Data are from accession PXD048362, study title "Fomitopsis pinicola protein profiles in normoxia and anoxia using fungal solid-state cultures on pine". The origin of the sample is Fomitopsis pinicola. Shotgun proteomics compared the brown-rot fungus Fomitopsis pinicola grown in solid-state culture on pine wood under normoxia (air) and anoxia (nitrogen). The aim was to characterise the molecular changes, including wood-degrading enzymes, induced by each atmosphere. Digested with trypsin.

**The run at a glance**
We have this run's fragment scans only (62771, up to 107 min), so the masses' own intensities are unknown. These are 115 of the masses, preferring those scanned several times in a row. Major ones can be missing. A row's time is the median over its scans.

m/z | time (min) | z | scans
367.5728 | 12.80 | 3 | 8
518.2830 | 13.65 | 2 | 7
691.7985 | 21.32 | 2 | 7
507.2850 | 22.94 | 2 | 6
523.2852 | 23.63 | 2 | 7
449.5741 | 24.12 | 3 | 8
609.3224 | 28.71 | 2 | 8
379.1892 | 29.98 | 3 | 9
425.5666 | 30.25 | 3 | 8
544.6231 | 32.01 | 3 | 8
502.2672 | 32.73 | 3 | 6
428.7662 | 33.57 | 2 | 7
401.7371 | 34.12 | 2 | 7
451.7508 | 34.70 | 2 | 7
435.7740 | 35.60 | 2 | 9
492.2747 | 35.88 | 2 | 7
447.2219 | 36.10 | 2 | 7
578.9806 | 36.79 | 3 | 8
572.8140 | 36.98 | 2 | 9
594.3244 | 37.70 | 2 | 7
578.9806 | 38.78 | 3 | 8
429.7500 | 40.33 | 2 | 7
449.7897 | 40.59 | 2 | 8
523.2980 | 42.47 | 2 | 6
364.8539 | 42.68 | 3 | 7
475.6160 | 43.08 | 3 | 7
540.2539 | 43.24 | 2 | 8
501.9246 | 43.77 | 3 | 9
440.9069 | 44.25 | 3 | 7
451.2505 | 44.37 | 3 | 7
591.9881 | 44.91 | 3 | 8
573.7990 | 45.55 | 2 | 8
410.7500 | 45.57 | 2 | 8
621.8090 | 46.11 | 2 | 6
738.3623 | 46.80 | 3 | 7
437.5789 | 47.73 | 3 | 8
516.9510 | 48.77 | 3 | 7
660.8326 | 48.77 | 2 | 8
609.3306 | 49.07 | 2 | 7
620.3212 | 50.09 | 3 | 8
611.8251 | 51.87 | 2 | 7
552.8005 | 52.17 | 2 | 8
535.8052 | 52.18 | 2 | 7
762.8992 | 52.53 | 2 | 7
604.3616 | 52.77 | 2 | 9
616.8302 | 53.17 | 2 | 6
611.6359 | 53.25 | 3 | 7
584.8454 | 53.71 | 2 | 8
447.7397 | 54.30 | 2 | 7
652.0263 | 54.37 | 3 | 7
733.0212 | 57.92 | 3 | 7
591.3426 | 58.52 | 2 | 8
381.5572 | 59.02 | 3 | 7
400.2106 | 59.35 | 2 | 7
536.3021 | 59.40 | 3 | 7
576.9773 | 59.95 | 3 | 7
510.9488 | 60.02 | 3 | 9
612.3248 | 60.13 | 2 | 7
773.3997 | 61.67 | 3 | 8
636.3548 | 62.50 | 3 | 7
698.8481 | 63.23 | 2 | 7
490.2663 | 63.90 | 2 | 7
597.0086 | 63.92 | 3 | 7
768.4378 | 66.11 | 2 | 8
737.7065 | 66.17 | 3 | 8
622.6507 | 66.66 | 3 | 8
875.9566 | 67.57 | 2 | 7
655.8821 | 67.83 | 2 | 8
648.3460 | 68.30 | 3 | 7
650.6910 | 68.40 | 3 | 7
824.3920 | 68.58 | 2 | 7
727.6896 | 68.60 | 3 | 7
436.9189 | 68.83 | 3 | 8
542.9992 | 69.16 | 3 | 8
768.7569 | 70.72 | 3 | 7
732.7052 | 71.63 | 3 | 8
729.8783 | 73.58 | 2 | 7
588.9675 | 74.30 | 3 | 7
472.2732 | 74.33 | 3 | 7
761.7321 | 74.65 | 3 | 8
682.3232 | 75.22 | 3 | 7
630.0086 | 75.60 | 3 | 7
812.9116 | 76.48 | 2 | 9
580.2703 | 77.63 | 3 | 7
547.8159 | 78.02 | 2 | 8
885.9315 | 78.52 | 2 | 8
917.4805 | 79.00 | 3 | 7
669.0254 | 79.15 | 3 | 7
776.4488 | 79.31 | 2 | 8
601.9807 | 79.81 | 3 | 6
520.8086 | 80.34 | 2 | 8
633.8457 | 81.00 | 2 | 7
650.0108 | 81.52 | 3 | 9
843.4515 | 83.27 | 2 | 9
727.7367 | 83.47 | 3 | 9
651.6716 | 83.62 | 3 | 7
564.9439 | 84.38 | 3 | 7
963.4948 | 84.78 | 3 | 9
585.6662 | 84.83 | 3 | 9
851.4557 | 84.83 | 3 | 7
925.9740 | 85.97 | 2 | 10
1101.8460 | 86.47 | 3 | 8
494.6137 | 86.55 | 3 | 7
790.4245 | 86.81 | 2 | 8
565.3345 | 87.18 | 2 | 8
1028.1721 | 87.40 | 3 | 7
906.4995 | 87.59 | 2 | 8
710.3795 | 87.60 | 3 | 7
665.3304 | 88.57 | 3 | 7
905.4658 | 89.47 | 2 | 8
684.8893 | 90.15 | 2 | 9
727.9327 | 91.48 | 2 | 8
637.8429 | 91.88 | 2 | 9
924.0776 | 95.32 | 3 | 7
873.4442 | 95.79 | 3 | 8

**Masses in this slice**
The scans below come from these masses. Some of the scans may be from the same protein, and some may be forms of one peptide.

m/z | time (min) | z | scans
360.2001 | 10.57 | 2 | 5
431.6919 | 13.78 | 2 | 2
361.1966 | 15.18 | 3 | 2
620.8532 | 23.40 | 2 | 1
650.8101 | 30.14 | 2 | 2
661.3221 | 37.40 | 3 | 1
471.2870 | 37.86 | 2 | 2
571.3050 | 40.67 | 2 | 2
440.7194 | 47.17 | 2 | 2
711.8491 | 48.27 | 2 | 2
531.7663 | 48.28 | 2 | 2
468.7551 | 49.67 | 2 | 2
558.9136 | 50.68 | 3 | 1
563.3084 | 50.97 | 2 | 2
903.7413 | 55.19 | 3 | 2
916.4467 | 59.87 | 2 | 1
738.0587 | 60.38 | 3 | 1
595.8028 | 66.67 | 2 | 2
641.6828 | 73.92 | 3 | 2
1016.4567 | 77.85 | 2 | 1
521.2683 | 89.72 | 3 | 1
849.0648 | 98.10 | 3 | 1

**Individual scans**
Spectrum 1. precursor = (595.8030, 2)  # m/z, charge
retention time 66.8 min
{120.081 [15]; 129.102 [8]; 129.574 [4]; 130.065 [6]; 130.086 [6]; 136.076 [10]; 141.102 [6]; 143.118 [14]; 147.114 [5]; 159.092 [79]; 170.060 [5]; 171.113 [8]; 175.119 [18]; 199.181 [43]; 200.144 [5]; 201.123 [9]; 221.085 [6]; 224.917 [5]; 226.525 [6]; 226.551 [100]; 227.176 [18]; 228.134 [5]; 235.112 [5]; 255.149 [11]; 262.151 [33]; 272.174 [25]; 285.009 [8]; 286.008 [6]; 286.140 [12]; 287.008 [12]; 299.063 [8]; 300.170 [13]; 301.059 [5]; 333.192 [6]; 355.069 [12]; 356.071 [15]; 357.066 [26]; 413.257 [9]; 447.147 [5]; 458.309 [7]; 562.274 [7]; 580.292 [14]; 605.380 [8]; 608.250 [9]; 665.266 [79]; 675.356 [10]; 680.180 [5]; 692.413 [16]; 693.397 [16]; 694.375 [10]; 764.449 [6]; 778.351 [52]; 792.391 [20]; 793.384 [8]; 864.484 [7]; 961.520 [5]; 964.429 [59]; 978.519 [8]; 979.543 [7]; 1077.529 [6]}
Explained peaks:
* 175.12 = y(1) +R
* 262.15 = y(2) +S
* 608.25 = y(5) +C[Carbamidomethyl]AD
* 665.27 = y(6) +G
* 778.35 = y(7) +I
* 964.43 = y(8) +W
* 1077.53 = y(9) +L
* 227.18 = b(2) +IL
* 413.26 = b(3) +W
* 199.18 = a(2)
* 143.12 = internal IG-CO
* 171.11 = internal IG
* 272.17 = internal LW-CO
* 300.17 = internal LW
* 159.09 = imm(W)
Candidate: ILWIGC[Carbamidomethyl]ADSR
Reliability: almost certain, 99%
Protein: carbonic anhydrase (FOMPIDRAFT_1061009, S8E1C4, Fomitopsis schrenkii)

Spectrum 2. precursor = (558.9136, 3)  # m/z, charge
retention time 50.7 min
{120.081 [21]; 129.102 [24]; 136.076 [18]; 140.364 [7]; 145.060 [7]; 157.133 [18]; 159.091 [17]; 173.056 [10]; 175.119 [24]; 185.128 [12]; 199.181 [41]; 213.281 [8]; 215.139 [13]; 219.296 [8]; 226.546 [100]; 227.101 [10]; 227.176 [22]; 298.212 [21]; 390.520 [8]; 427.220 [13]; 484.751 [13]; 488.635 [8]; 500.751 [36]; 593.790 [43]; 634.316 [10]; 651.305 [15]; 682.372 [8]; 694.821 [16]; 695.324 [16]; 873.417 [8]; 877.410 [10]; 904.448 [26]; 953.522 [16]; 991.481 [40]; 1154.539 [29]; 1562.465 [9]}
Explained peaks:
* 175.12 = y(1) +R
* 427.22 = y(7) 2+
* 500.75 = y(8) 2+ +F
* 593.79 = y(9) 2+ +W
* 651.31 = y(10) 2+ +D
* 694.82 = y(11) 2+ +S
* 173.06 = b(2) +DG
* 145.06 = a(2)
* 120.08 = imm(F)
* 136.08 = imm(Y)
* 159.09 = imm(W)
* 695.32 = y(11) 2+ isotope
Candidate: DGNSDWFNYSTGRR
Reliability: almost certain, 99%
Protein: DUF1682-domain-containing protein (FOMPIDRAFT_1142145, S8EFJ4, Fomitopsis schrenkii)

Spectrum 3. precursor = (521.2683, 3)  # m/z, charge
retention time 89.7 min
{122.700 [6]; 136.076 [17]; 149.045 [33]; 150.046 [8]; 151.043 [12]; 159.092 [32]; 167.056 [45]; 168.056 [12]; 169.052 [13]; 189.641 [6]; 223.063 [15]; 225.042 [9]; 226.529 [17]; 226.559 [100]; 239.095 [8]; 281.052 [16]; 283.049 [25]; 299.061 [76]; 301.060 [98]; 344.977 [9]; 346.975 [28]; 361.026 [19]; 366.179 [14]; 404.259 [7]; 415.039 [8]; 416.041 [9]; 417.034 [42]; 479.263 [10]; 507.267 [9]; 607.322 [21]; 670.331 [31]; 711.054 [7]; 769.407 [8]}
Explained peaks:
* 507.27 = y(4)
* 670.33 = y(5) +Y
* 769.41 = y(6) +V
* 366.18 = b(3) +HDL
* 479.26 = b(4) +L
* 607.32 = b(5) +Q
* 136.08 = imm(Y)
* 159.09 = imm(W)
Candidate: HDLLQWVYQFGR
Reliability: almost certain, 99%
Protein: DUF1682-domain-containing protein (FOMPIDRAFT_1142145, S8EFJ4, Fomitopsis schrenkii)

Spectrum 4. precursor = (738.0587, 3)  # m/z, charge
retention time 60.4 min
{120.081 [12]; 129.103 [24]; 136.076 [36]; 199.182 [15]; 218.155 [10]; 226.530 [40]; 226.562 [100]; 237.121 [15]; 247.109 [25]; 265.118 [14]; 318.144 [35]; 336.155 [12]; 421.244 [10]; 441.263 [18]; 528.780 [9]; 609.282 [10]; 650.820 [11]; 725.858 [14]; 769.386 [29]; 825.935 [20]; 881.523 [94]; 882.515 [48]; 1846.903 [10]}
Explained peaks:
* 881.52 = y(8)
* 441.26 = y(8) 2+
* 769.39 = y(14) 2+
* 825.94 = y(15) 2+ +L
* 265.12 = b(2) +YT
* 336.16 = b(3) +A
* 129.10 = y(1)-H2O
* 247.11 = b(2)-H2O
* 318.14 = b(3)-H2O
* 237.12 = a(2)
* 136.08 = imm(Y)
Candidate: YTALLLSENNPDPRPLEAAK
Reliability: highly likely, 90%
Protein: Pre-mRNA-splicing factor SYF1 (FOMPIDRAFT_1154552, S8ELE8, Fomitopsis schrenkii)

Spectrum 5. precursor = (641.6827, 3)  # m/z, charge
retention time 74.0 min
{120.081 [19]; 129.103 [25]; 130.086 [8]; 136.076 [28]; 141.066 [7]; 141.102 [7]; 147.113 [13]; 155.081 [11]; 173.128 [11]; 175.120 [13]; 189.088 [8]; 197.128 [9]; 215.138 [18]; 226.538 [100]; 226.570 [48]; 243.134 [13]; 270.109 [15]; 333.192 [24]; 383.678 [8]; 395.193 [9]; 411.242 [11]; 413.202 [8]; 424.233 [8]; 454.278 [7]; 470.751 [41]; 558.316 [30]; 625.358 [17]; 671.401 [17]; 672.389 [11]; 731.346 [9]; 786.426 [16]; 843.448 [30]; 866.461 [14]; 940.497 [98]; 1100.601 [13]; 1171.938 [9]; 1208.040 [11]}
Explained peaks:
* 175.12 = y(1) +R
* 411.24 = y(3) +VH
* 558.32 = y(4) +F
* 671.40 = y(5) +I
* 786.43 = y(6) +D
* 843.45 = y(7) +G
* 940.50 = y(8) +P
* 470.75 = y(8) 2+
* 197.13 = b(2) +VP
* 413.20 = b(4) +ES
* 625.36 = b(6) +VI
* 395.19 = b(4)-H2O
* 866.46 = b(9)-H2O
* 155.08 = internal PG
* 215.14 = internal IT
* 270.11 = internal PGD
* 120.08 = imm(F)
Candidate: VPESVITASVPGDIFVHR
Reliability: almost certain, 99%
Protein: carbonic anhydrase (FOMPIDRAFT_1061009, S8E1C4, Fomitopsis schrenkii)

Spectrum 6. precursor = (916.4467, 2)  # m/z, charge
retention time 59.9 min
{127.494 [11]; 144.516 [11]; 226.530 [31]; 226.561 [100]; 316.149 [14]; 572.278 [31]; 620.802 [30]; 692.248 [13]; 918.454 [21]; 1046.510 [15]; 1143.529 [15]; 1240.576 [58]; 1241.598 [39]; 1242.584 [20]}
Explained peaks:
* 1143.53 = y(10)
* 572.28 = y(10) 2+
* 1240.58 = y(11) +P
* 620.80 = y(11) 2+
* 316.15 = b(3) +LSD
* 1046.51 = b(9)
Candidate: LSDYLPPPYPNEEAAR
Reliability: highly likely, 90%
Protein: quinol--cytochrome-c reductase (FOMPIDRAFT_1023471, S8ECF8, Fomitopsis schrenkii)

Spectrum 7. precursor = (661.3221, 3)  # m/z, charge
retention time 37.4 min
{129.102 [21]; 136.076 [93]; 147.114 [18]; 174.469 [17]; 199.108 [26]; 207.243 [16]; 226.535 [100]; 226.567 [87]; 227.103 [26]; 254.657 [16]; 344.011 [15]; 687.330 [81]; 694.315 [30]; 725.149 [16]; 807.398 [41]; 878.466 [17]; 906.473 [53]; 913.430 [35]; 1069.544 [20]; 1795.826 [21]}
Explained peaks:
* 147.11 = y(1) +K
* 687.33 = y(6)
* 913.43 = y(8) +PE
* 694.32 = b(6)
* 807.40 = b(7) +L
* 906.47 = b(8) +V
* 1069.54 = b(9) +Y
* 129.10 = y(1)-H2O
* 199.11 = internal PE-CO
* 227.10 = internal PE
* 136.08 = imm(Y)
Candidate: LAQEHDLVYPEPADEQK
Reliability: highly likely, 90%
Protein: carbonic anhydrase (FOMPIDRAFT_1061009, S8E1C4, Fomitopsis schrenkii)

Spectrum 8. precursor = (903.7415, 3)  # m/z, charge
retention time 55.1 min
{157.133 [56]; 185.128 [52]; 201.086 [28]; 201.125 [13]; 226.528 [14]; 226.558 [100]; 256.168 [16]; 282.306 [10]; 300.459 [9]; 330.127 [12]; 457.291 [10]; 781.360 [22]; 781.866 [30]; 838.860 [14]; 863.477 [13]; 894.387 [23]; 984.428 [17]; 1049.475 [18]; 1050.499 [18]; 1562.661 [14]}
Explained peaks:
* 457.29 = y(4)
* 781.36 = y(14) 2+
* 838.86 = y(15) 2+ +D
* 984.43 = y(17) 2+ +YQ
* 185.13 = b(2) +AL
* 256.17 = b(3) +A
* 894.39 = y(16)-NH3 2+
* 157.13 = a(2)
* 201.09 = internal AE
* 330.13 = internal AEE
* 781.87 = y(14) 2+ isotope
Candidate: ALAEEVEYQDGPDDQGEMFQRPGK
Reliability: highly likely, 90%
Protein: quinol--cytochrome-c reductase (FOMPIDRAFT_1023471, S8ECF8, Fomitopsis schrenkii)

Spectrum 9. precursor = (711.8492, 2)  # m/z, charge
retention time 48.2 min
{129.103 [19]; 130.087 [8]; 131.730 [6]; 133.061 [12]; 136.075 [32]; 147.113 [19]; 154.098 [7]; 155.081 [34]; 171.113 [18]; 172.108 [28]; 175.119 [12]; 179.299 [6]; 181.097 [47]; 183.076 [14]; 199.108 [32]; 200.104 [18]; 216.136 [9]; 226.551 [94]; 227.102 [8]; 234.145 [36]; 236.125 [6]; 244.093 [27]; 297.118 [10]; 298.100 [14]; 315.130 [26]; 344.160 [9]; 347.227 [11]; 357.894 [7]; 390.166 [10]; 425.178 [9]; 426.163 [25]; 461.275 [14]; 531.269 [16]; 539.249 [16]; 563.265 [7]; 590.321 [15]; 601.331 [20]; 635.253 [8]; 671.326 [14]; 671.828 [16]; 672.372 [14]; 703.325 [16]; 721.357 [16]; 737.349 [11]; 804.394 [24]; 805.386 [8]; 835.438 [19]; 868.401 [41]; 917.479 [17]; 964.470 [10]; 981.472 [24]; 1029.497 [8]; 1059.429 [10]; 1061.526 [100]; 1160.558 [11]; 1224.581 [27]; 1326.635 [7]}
Explained peaks:
* 175.12 = y(1) +R
* 601.33 = y(5)
* 672.37 = y(6) +A
* 835.44 = y(7) +Y
* 964.47 = y(8) +E
* 1061.53 = y(9) +P
* 531.27 = y(9) 2+
* 1224.58 = y(10) +Y
* 199.11 = b(2) +PT
* 181.10 = b(2)-H2O
* 344.16 = b(3)-H2O
* 171.11 = a(2)
* 703.33 = precursor-NH3 2+
* 390.17 = internal YPE
* 136.08 = imm(Y)
Candidate: PTYPEYAPSIER
Reliability: almost certain, 99%
Protein: carbonic anhydrase (FOMPIDRAFT_1061009, S8E1C4, Fomitopsis schrenkii)

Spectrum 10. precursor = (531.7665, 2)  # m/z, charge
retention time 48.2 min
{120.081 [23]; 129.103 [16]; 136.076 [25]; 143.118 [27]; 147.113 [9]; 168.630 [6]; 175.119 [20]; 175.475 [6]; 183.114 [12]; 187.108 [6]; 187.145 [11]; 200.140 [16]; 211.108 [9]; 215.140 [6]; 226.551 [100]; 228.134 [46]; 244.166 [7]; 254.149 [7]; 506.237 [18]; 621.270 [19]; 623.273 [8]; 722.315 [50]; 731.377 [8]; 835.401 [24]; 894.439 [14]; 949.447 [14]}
Explained peaks:
* 175.12 = y(1) +R
* 506.24 = y(4) +AME
* 621.27 = y(5) +D
* 722.32 = y(6) +T
* 835.40 = y(7) +I
* 949.45 = y(8) +N
* 228.13 = b(2) +LN
* 211.11 = b(2)-NH3
* 200.14 = a(2)
* 187.15 = internal IT-CO
* 215.14 = internal IT
Candidate: LNITDAMER
Reliability: almost certain, 99%
Protein: carbonic anhydrase (FOMPIDRAFT_1061009, S8E1C4, Fomitopsis schrenkii)

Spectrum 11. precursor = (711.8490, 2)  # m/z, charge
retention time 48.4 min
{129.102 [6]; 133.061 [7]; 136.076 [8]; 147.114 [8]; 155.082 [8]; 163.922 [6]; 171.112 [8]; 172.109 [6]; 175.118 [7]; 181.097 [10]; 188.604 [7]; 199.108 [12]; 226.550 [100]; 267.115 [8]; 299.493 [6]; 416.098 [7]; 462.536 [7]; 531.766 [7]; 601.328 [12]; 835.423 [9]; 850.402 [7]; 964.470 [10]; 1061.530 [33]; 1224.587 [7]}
Same precursor as scan 9 and at about the same time. The peaks in common include scan 9's b(2), y(1), y(5), y(7), y(8), y(9) and y(10).
Explained peaks:
* 175.12 = y(1) +R
* 601.33 = y(5)
* 835.42 = y(7) +YA
* 964.47 = y(8) +E
* 1061.53 = y(9) +P
* 1224.59 = y(10) +Y
* 199.11 = b(2) +PT
* 181.10 = b(2)-H2O
* 171.11 = a(2)
* 136.08 = imm(Y)
Candidate: PTYPEYAPSIER
Reliability: almost certain, 99%
Protein: carbonic anhydrase (FOMPIDRAFT_1061009, S8E1C4, Fomitopsis schrenkii)

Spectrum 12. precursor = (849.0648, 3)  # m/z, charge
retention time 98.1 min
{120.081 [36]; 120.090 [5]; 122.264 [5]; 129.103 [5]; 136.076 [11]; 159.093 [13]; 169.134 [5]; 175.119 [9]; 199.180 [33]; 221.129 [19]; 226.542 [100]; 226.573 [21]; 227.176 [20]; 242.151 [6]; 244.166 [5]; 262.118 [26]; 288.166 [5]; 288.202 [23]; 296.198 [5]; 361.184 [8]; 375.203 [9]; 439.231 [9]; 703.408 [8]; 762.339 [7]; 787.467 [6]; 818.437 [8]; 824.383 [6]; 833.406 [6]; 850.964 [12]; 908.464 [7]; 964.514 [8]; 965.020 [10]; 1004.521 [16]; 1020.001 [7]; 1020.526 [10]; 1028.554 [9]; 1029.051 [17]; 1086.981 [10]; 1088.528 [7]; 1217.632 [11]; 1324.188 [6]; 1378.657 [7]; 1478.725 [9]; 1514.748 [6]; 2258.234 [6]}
Explained peaks:
* 175.12 = y(1) +R
* 361.18 = y(3) +GE
* 703.41 = y(6) +TLK
* 818.44 = y(7) +D
* 1004.52 = y(8) +W
* 1217.63 = y(10) +NV
* 1478.73 = y(12) +TC[Carbamidomethyl]
* 227.18 = b(2) +IL
* 824.38 = y(13)-NH3 2+
* 199.18 = a(2)
* 262.12 = internal FGG
* 375.20 = internal LFGG
* 120.08 = imm(F)
* 136.08 = imm(Y)
* 159.09 = imm(W)
Candidate: ILFGGYDDWTC[Carbamidomethyl]NVWDTLKGER
Reliability: highly likely, 90%
Protein: G-protein beta subunit (DAEQUDRAFT_685327, A0A165T4Z8, Daedalea quercina)

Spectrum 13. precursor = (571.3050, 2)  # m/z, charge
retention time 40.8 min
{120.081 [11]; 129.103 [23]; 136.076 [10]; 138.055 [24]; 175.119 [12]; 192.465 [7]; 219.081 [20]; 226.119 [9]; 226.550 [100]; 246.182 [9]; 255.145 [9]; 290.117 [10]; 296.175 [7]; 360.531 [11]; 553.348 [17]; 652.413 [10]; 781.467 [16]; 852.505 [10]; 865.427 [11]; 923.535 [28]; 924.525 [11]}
Explained peaks:
* 175.12 = y(1) +R
* 553.35 = y(5)
* 652.41 = y(6) +V
* 781.47 = y(7) +E
* 852.51 = y(8) +A
* 923.54 = y(9) +A
* 219.08 = b(2) +AM[Oxidation]
* 290.12 = b(3) +A
* 255.15 = y(2)-NH3
* 226.12 = b(3)-CH4SO
Candidate: AM[Oxidation]AAEVPALPR
Reliability: almost certain, 99%
Protein: G-protein beta subunit (DAEQUDRAFT_685327, A0A165T4Z8, Daedalea quercina)

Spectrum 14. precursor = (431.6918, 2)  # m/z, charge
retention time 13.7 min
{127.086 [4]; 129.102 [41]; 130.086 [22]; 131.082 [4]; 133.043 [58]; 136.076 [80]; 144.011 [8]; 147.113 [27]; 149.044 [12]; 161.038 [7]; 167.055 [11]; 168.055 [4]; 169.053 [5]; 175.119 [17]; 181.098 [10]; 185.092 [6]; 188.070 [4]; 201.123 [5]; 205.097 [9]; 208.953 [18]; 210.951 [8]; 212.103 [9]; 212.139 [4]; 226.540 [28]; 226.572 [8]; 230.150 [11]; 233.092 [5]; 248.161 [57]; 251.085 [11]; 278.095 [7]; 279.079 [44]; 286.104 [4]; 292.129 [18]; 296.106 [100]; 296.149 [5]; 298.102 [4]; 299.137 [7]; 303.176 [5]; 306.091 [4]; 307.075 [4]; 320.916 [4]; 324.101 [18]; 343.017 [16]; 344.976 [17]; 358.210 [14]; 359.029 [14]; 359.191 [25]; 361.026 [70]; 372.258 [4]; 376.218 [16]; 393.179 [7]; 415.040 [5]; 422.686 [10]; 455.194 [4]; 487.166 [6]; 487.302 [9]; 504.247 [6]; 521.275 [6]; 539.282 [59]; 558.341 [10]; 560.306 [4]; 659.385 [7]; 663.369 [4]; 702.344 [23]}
Explained peaks: no ion series assigned
Candidate: unidentified

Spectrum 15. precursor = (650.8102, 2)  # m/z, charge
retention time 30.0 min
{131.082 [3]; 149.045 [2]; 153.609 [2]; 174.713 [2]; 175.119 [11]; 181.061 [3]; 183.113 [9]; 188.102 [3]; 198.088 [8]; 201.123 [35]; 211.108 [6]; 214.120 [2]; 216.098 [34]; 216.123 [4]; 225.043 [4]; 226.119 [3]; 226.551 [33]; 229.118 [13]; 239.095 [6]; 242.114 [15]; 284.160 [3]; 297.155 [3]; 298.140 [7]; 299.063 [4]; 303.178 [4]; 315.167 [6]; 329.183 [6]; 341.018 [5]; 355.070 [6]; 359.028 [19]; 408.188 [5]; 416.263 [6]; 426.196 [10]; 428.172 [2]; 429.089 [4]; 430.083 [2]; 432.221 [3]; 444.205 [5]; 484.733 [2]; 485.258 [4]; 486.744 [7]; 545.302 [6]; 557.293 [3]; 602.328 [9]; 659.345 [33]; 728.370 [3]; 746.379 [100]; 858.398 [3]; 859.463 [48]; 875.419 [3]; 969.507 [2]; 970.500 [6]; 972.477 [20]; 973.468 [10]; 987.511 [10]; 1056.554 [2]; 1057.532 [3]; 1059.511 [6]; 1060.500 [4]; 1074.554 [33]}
Explained peaks:
* 175.12 = y(1) +R
* 432.22 = y(3) +QE
* 545.30 = y(4) +I
* 875.42 = y(7) +QSD
* 972.48 = y(8) +P
* 486.74 = y(8) 2+
* 1059.51 = y(9) +S
* 242.11 = b(2) +[Acetyl]-AQ
* 426.20 = b(4) +SP
* 858.40 = y(7)-NH3
* 408.19 = b(4)-H2O
* 214.12 = a(2)
Candidate: [Acetyl]-AQSPQSDIQER
Reliability: highly likely, 90%
Protein: G-protein beta subunit (DAEQUDRAFT_685327, A0A165T4Z8, Daedalea quercina)

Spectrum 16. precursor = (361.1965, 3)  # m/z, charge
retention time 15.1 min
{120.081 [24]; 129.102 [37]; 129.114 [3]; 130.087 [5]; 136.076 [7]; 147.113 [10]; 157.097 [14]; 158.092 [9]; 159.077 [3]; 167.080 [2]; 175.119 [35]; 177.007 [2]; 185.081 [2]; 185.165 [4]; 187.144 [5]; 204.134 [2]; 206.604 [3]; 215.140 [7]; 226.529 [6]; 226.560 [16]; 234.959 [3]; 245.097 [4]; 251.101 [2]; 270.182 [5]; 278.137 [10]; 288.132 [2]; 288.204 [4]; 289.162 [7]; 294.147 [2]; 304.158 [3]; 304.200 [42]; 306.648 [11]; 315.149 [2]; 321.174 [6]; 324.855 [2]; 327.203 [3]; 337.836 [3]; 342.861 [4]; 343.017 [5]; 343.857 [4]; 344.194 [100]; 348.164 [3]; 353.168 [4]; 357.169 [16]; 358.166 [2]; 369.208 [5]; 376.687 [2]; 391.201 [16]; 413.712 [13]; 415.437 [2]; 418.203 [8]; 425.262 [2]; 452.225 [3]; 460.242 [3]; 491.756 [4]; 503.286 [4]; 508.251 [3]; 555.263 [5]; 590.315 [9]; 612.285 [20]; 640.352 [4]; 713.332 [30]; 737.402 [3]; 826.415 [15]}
Explained peaks:
* 175.12 = y(1) +R
* 289.16 = y(2) +N
* 418.20 = y(3) +E
* 555.26 = y(4) +H
* 278.14 = y(4) 2+
* 612.29 = y(5) +G
* 306.65 = y(5) 2+
* 713.33 = y(6) +T
* 357.17 = y(6) 2+
* 826.42 = y(7) +L
* 413.71 = y(7) 2+
* 491.76 = y(9) 2+ +GV
* 157.10 = b(2) +VG
* 158.09 = y(1)-NH3
* 348.16 = y(6)-H2O 2+
* 129.10 = a(2)
* 159.08 = internal TG
* 187.14 = internal LT-CO
* 215.14 = internal LT
* 270.18 = internal GVL
* 129.11 = imm(R)
Candidate: VGVLTGHENR
Reliability: almost certain, 99%
Protein: G-protein beta subunit (DAEQUDRAFT_685327, A0A165T4Z8, Daedalea quercina)

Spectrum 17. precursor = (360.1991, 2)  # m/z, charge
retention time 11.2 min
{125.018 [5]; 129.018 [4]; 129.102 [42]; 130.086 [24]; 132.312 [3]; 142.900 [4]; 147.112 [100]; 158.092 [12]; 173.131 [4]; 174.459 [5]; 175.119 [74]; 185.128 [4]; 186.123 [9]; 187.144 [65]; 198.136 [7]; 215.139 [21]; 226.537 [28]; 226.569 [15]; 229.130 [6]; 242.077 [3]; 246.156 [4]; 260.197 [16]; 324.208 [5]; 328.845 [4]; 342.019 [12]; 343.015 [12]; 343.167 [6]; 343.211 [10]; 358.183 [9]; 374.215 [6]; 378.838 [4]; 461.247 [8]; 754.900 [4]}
Explained peaks: no ion series assigned
Candidate: no peptide assigned

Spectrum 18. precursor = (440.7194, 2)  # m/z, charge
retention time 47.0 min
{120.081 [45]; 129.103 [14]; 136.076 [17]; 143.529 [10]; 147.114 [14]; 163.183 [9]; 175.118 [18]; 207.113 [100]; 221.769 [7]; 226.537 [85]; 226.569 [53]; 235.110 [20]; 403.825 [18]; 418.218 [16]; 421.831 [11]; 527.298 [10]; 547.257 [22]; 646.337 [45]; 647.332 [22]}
Explained peaks:
* 175.12 = y(1) +R
* 418.22 = y(3) +GW
* 547.26 = y(4) +E
* 646.34 = y(5) +V
* 235.11 = b(2) +SF
* 207.11 = a(2)
* 120.08 = imm(F)
Candidate: SFVEGWR
Reliability: more likely than not, 75%
Other contenders: something unlisted - less likely, 25%
Protein: carbonic anhydrase (FOMPIDRAFT_1061009, S8E1C4, Fomitopsis schrenkii), if the peptide is right

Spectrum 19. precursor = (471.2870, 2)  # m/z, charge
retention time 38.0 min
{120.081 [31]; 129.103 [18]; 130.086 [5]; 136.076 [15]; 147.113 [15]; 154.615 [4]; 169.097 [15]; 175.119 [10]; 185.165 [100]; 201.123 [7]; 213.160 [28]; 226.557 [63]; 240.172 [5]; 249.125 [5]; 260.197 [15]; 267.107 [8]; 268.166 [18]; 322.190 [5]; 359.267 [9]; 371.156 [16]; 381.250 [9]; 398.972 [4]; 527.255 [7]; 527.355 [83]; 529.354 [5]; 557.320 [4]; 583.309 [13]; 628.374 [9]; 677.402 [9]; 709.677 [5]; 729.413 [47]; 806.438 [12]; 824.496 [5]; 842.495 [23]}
Explained peaks:
* 147.11 = y(1) +K
* 260.20 = y(2) +L
* 359.27 = y(3) +V
* 527.36 = y(5) +PA
* 729.41 = y(7) +SD
* 842.50 = y(8) +L
* 213.16 = b(2) +VL
* 583.31 = b(6)
* 129.10 = y(1)-H2O
* 130.09 = y(1)-NH3
* 824.50 = y(8)-H2O
* 185.17 = a(2)
* 169.10 = internal PA
* 201.12 = internal LS
* 268.17 = internal PAV
* 371.16 = internal SDPA
* 381.25 = internal PAVL
Candidate: VLSDPAVLK
Reliability: almost certain, 99%
Protein: DUF1682-domain-containing protein (FOMPIDRAFT_1142145, S8EFJ4, Fomitopsis schrenkii)

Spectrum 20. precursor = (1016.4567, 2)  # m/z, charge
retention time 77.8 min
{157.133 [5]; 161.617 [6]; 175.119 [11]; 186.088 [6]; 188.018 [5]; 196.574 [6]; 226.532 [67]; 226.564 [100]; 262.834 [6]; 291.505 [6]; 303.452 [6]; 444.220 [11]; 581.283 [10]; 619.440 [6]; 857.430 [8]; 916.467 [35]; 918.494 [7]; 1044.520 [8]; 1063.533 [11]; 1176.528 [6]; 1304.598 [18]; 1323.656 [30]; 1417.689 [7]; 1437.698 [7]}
Explained peaks:
* 175.12 = y(1) +R
* 916.47 = y(9)
* 1063.53 = y(10) +F
* 1323.66 = y(12) +PY
* 1437.70 = y(13) +N
Candidate: EGMNYNPYFPGNAISMAR
Reliability: highly likely, 90%
Protein: quinol--cytochrome-c reductase (FOMPIDRAFT_1023471, S8ECF8, Fomitopsis schrenkii)

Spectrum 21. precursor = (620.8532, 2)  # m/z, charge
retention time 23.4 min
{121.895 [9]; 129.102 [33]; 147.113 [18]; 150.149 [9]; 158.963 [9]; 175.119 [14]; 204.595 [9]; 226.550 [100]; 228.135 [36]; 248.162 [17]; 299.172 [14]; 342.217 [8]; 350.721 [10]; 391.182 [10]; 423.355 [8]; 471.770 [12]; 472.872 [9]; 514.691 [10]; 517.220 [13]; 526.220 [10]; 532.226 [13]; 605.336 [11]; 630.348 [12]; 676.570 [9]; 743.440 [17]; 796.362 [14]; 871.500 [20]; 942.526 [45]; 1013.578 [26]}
Explained peaks:
* 147.11 = y(1) +K
* 248.16 = y(2) +T
* 630.35 = y(5) +RPE
* 743.44 = y(6) +L
* 871.50 = y(7) +Q
* 942.53 = y(8) +A
* 471.77 = y(8) 2+
* 1013.58 = y(9) +A
* 228.14 = b(3) +GGL
* 299.17 = b(4) +A
* 129.10 = y(1)-H2O
Candidate: GGLAAQLRPETK
Reliability: almost certain, 99%
Protein: DUF1682-domain-containing protein (FOMPIDRAFT_1142145, S8EFJ4, Fomitopsis schrenkii)

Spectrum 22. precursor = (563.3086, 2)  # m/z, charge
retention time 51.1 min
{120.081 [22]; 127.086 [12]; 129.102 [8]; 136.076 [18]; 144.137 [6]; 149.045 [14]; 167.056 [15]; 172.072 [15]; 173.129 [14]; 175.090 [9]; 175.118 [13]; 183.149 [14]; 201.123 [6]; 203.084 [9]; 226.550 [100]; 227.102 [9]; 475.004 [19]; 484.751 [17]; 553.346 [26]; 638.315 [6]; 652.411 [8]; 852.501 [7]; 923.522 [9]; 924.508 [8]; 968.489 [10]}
Against scan 13, this peptide measures about 15.99 Da lighter. Shared peaks include that scan's y(1), y(5), y(6), y(8) and y(9). Shifted by that mass: scan 13's b(2) to 203.08.
Explained peaks:
* 175.12 = y(1) +R
* 553.35 = y(5)
* 652.41 = y(6) +V
* 852.50 = y(8) +AE
* 923.52 = y(9) +A
* 203.08 = b(2) +AM
* 175.09 = a(2)
Candidate: AMAAEVPALPR
Reliability: almost certain, 99%
Protein: G-protein beta subunit (DAEQUDRAFT_685327, A0A165T4Z8, Daedalea quercina)

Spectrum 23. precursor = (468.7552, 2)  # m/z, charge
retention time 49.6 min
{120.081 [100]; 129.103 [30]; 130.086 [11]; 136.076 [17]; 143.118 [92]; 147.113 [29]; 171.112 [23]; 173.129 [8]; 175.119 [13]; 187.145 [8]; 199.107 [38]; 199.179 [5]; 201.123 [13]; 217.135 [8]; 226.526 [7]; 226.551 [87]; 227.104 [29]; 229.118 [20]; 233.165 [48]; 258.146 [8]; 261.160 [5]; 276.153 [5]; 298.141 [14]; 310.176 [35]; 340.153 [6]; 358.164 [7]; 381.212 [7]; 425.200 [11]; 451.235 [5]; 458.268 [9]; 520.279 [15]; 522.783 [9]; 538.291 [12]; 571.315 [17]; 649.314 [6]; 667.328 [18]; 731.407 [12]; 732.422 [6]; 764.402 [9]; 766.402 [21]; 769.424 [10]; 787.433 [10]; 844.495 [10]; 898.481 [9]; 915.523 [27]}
Explained peaks:
* 147.11 = y(1) +K
* 310.18 = y(2) +Y
* 425.20 = y(3) +D
* 538.29 = y(4) +L
* 667.33 = y(5) +E
* 766.40 = y(6) +V
* 171.11 = b(2) +GL
* 129.10 = y(1)-H2O
* 130.09 = y(1)-NH3
* 520.28 = y(4)-H2O
* 649.31 = y(5)-H2O
* 381.21 = b(4)-H2O
* 143.12 = a(2)
* 136.08 = imm(Y)
Candidate: GLVELDYK
Reliability: almost certain, 99%
Protein: DUF1682-domain-containing protein (FOMPIDRAFT_1142145, S8EFJ4, Fomitopsis schrenkii)

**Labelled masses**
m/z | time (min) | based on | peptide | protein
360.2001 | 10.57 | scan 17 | unknown | -
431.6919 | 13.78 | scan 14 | unknown | -
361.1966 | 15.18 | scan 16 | VGVLTGHENR | G-protein beta subunit (A0A165T4Z8)
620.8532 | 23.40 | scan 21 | GGLAAQLRPETK | DUF1682-domain-containing protein (S8EFJ4)
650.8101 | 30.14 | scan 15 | [Acetyl]-AQSPQSDIQER | G-protein beta subunit (A0A165T4Z8)
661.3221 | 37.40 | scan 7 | LAQEHDLVYPEPADEQK | carbonic anhydrase (S8E1C4)
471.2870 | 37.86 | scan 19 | VLSDPAVLK | DUF1682-domain-containing protein (S8EFJ4)
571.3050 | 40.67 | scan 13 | AM[Oxidation]AAEVPALPR | G-protein beta subunit (A0A165T4Z8)
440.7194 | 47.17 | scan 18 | SFVEGWR (uncertain) | carbonic anhydrase (S8E1C4), if the peptide is right
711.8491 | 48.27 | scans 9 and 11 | PTYPEYAPSIER | carbonic anhydrase (S8E1C4)
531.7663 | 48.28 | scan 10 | LNITDAMER | carbonic anhydrase (S8E1C4)
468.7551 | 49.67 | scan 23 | GLVELDYK | DUF1682-domain-containing protein (S8EFJ4)
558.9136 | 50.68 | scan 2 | DGNSDWFNYSTGRR | DUF1682-domain-containing protein (S8EFJ4)
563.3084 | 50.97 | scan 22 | AMAAEVPALPR | G-protein beta subunit (A0A165T4Z8)
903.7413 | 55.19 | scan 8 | ALAEEVEYQDGPDDQGEMFQRPGK | quinol--cytochrome-c reductase (S8ECF8)
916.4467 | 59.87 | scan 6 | LSDYLPPPYPNEEAAR | quinol--cytochrome-c reductase (S8ECF8)
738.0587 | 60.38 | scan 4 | YTALLLSENNPDPRPLEAAK | Pre-mRNA-splicing factor SYF1 (S8ELE8)
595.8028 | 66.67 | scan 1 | ILWIGC[Carbamidomethyl]ADSR | carbonic anhydrase (S8E1C4)
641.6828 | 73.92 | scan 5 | VPESVITASVPGDIFVHR | carbonic anhydrase (S8E1C4)
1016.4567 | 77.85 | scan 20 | EGMNYNPYFPGNAISMAR | quinol--cytochrome-c reductase (S8ECF8)
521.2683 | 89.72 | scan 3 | HDLLQWVYQFGR | DUF1682-domain-containing protein (S8EFJ4)
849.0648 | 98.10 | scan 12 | ILFGGYDDWTC[Carbamidomethyl]NVWDTLKGER | G-protein beta subunit (A0A165T4Z8)

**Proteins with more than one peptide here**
- Scans 1, 5, 7, 9, 10 and 11: 5 peptides of carbonic anhydrase (FOMPIDRAFT_1061009, S8E1C4, Fomitopsis schrenkii). These scans cover residues 138-149, 181-208, 275-291 and 302-310 of its 383 residues. Scan 18 may belong here too.
- Scans 2, 3, 19, 21 and 23: 5 peptides of DUF1682-domain-containing protein (FOMPIDRAFT_1142145, S8EFJ4, Fomitopsis schrenkii). These scans cover residues 93-106, 121-140, 223-231 and 299-310 of its 382 residues.
- Scans 6, 8 and 20: 3 peptides of quinol--cytochrome-c reductase (FOMPIDRAFT_1023471, S8ECF8, Fomitopsis schrenkii). These scans cover residues 154-193 and 236-253 of its 337 residues.
- Scans 12, 13, 15, 16 and 22: 4 peptides of G-protein beta subunit (DAEQUDRAFT_685327, A0A165T4Z8, Daedalea quercina). These scans cover residues 2-12, 41-51 and 294-324 of its 350 residues.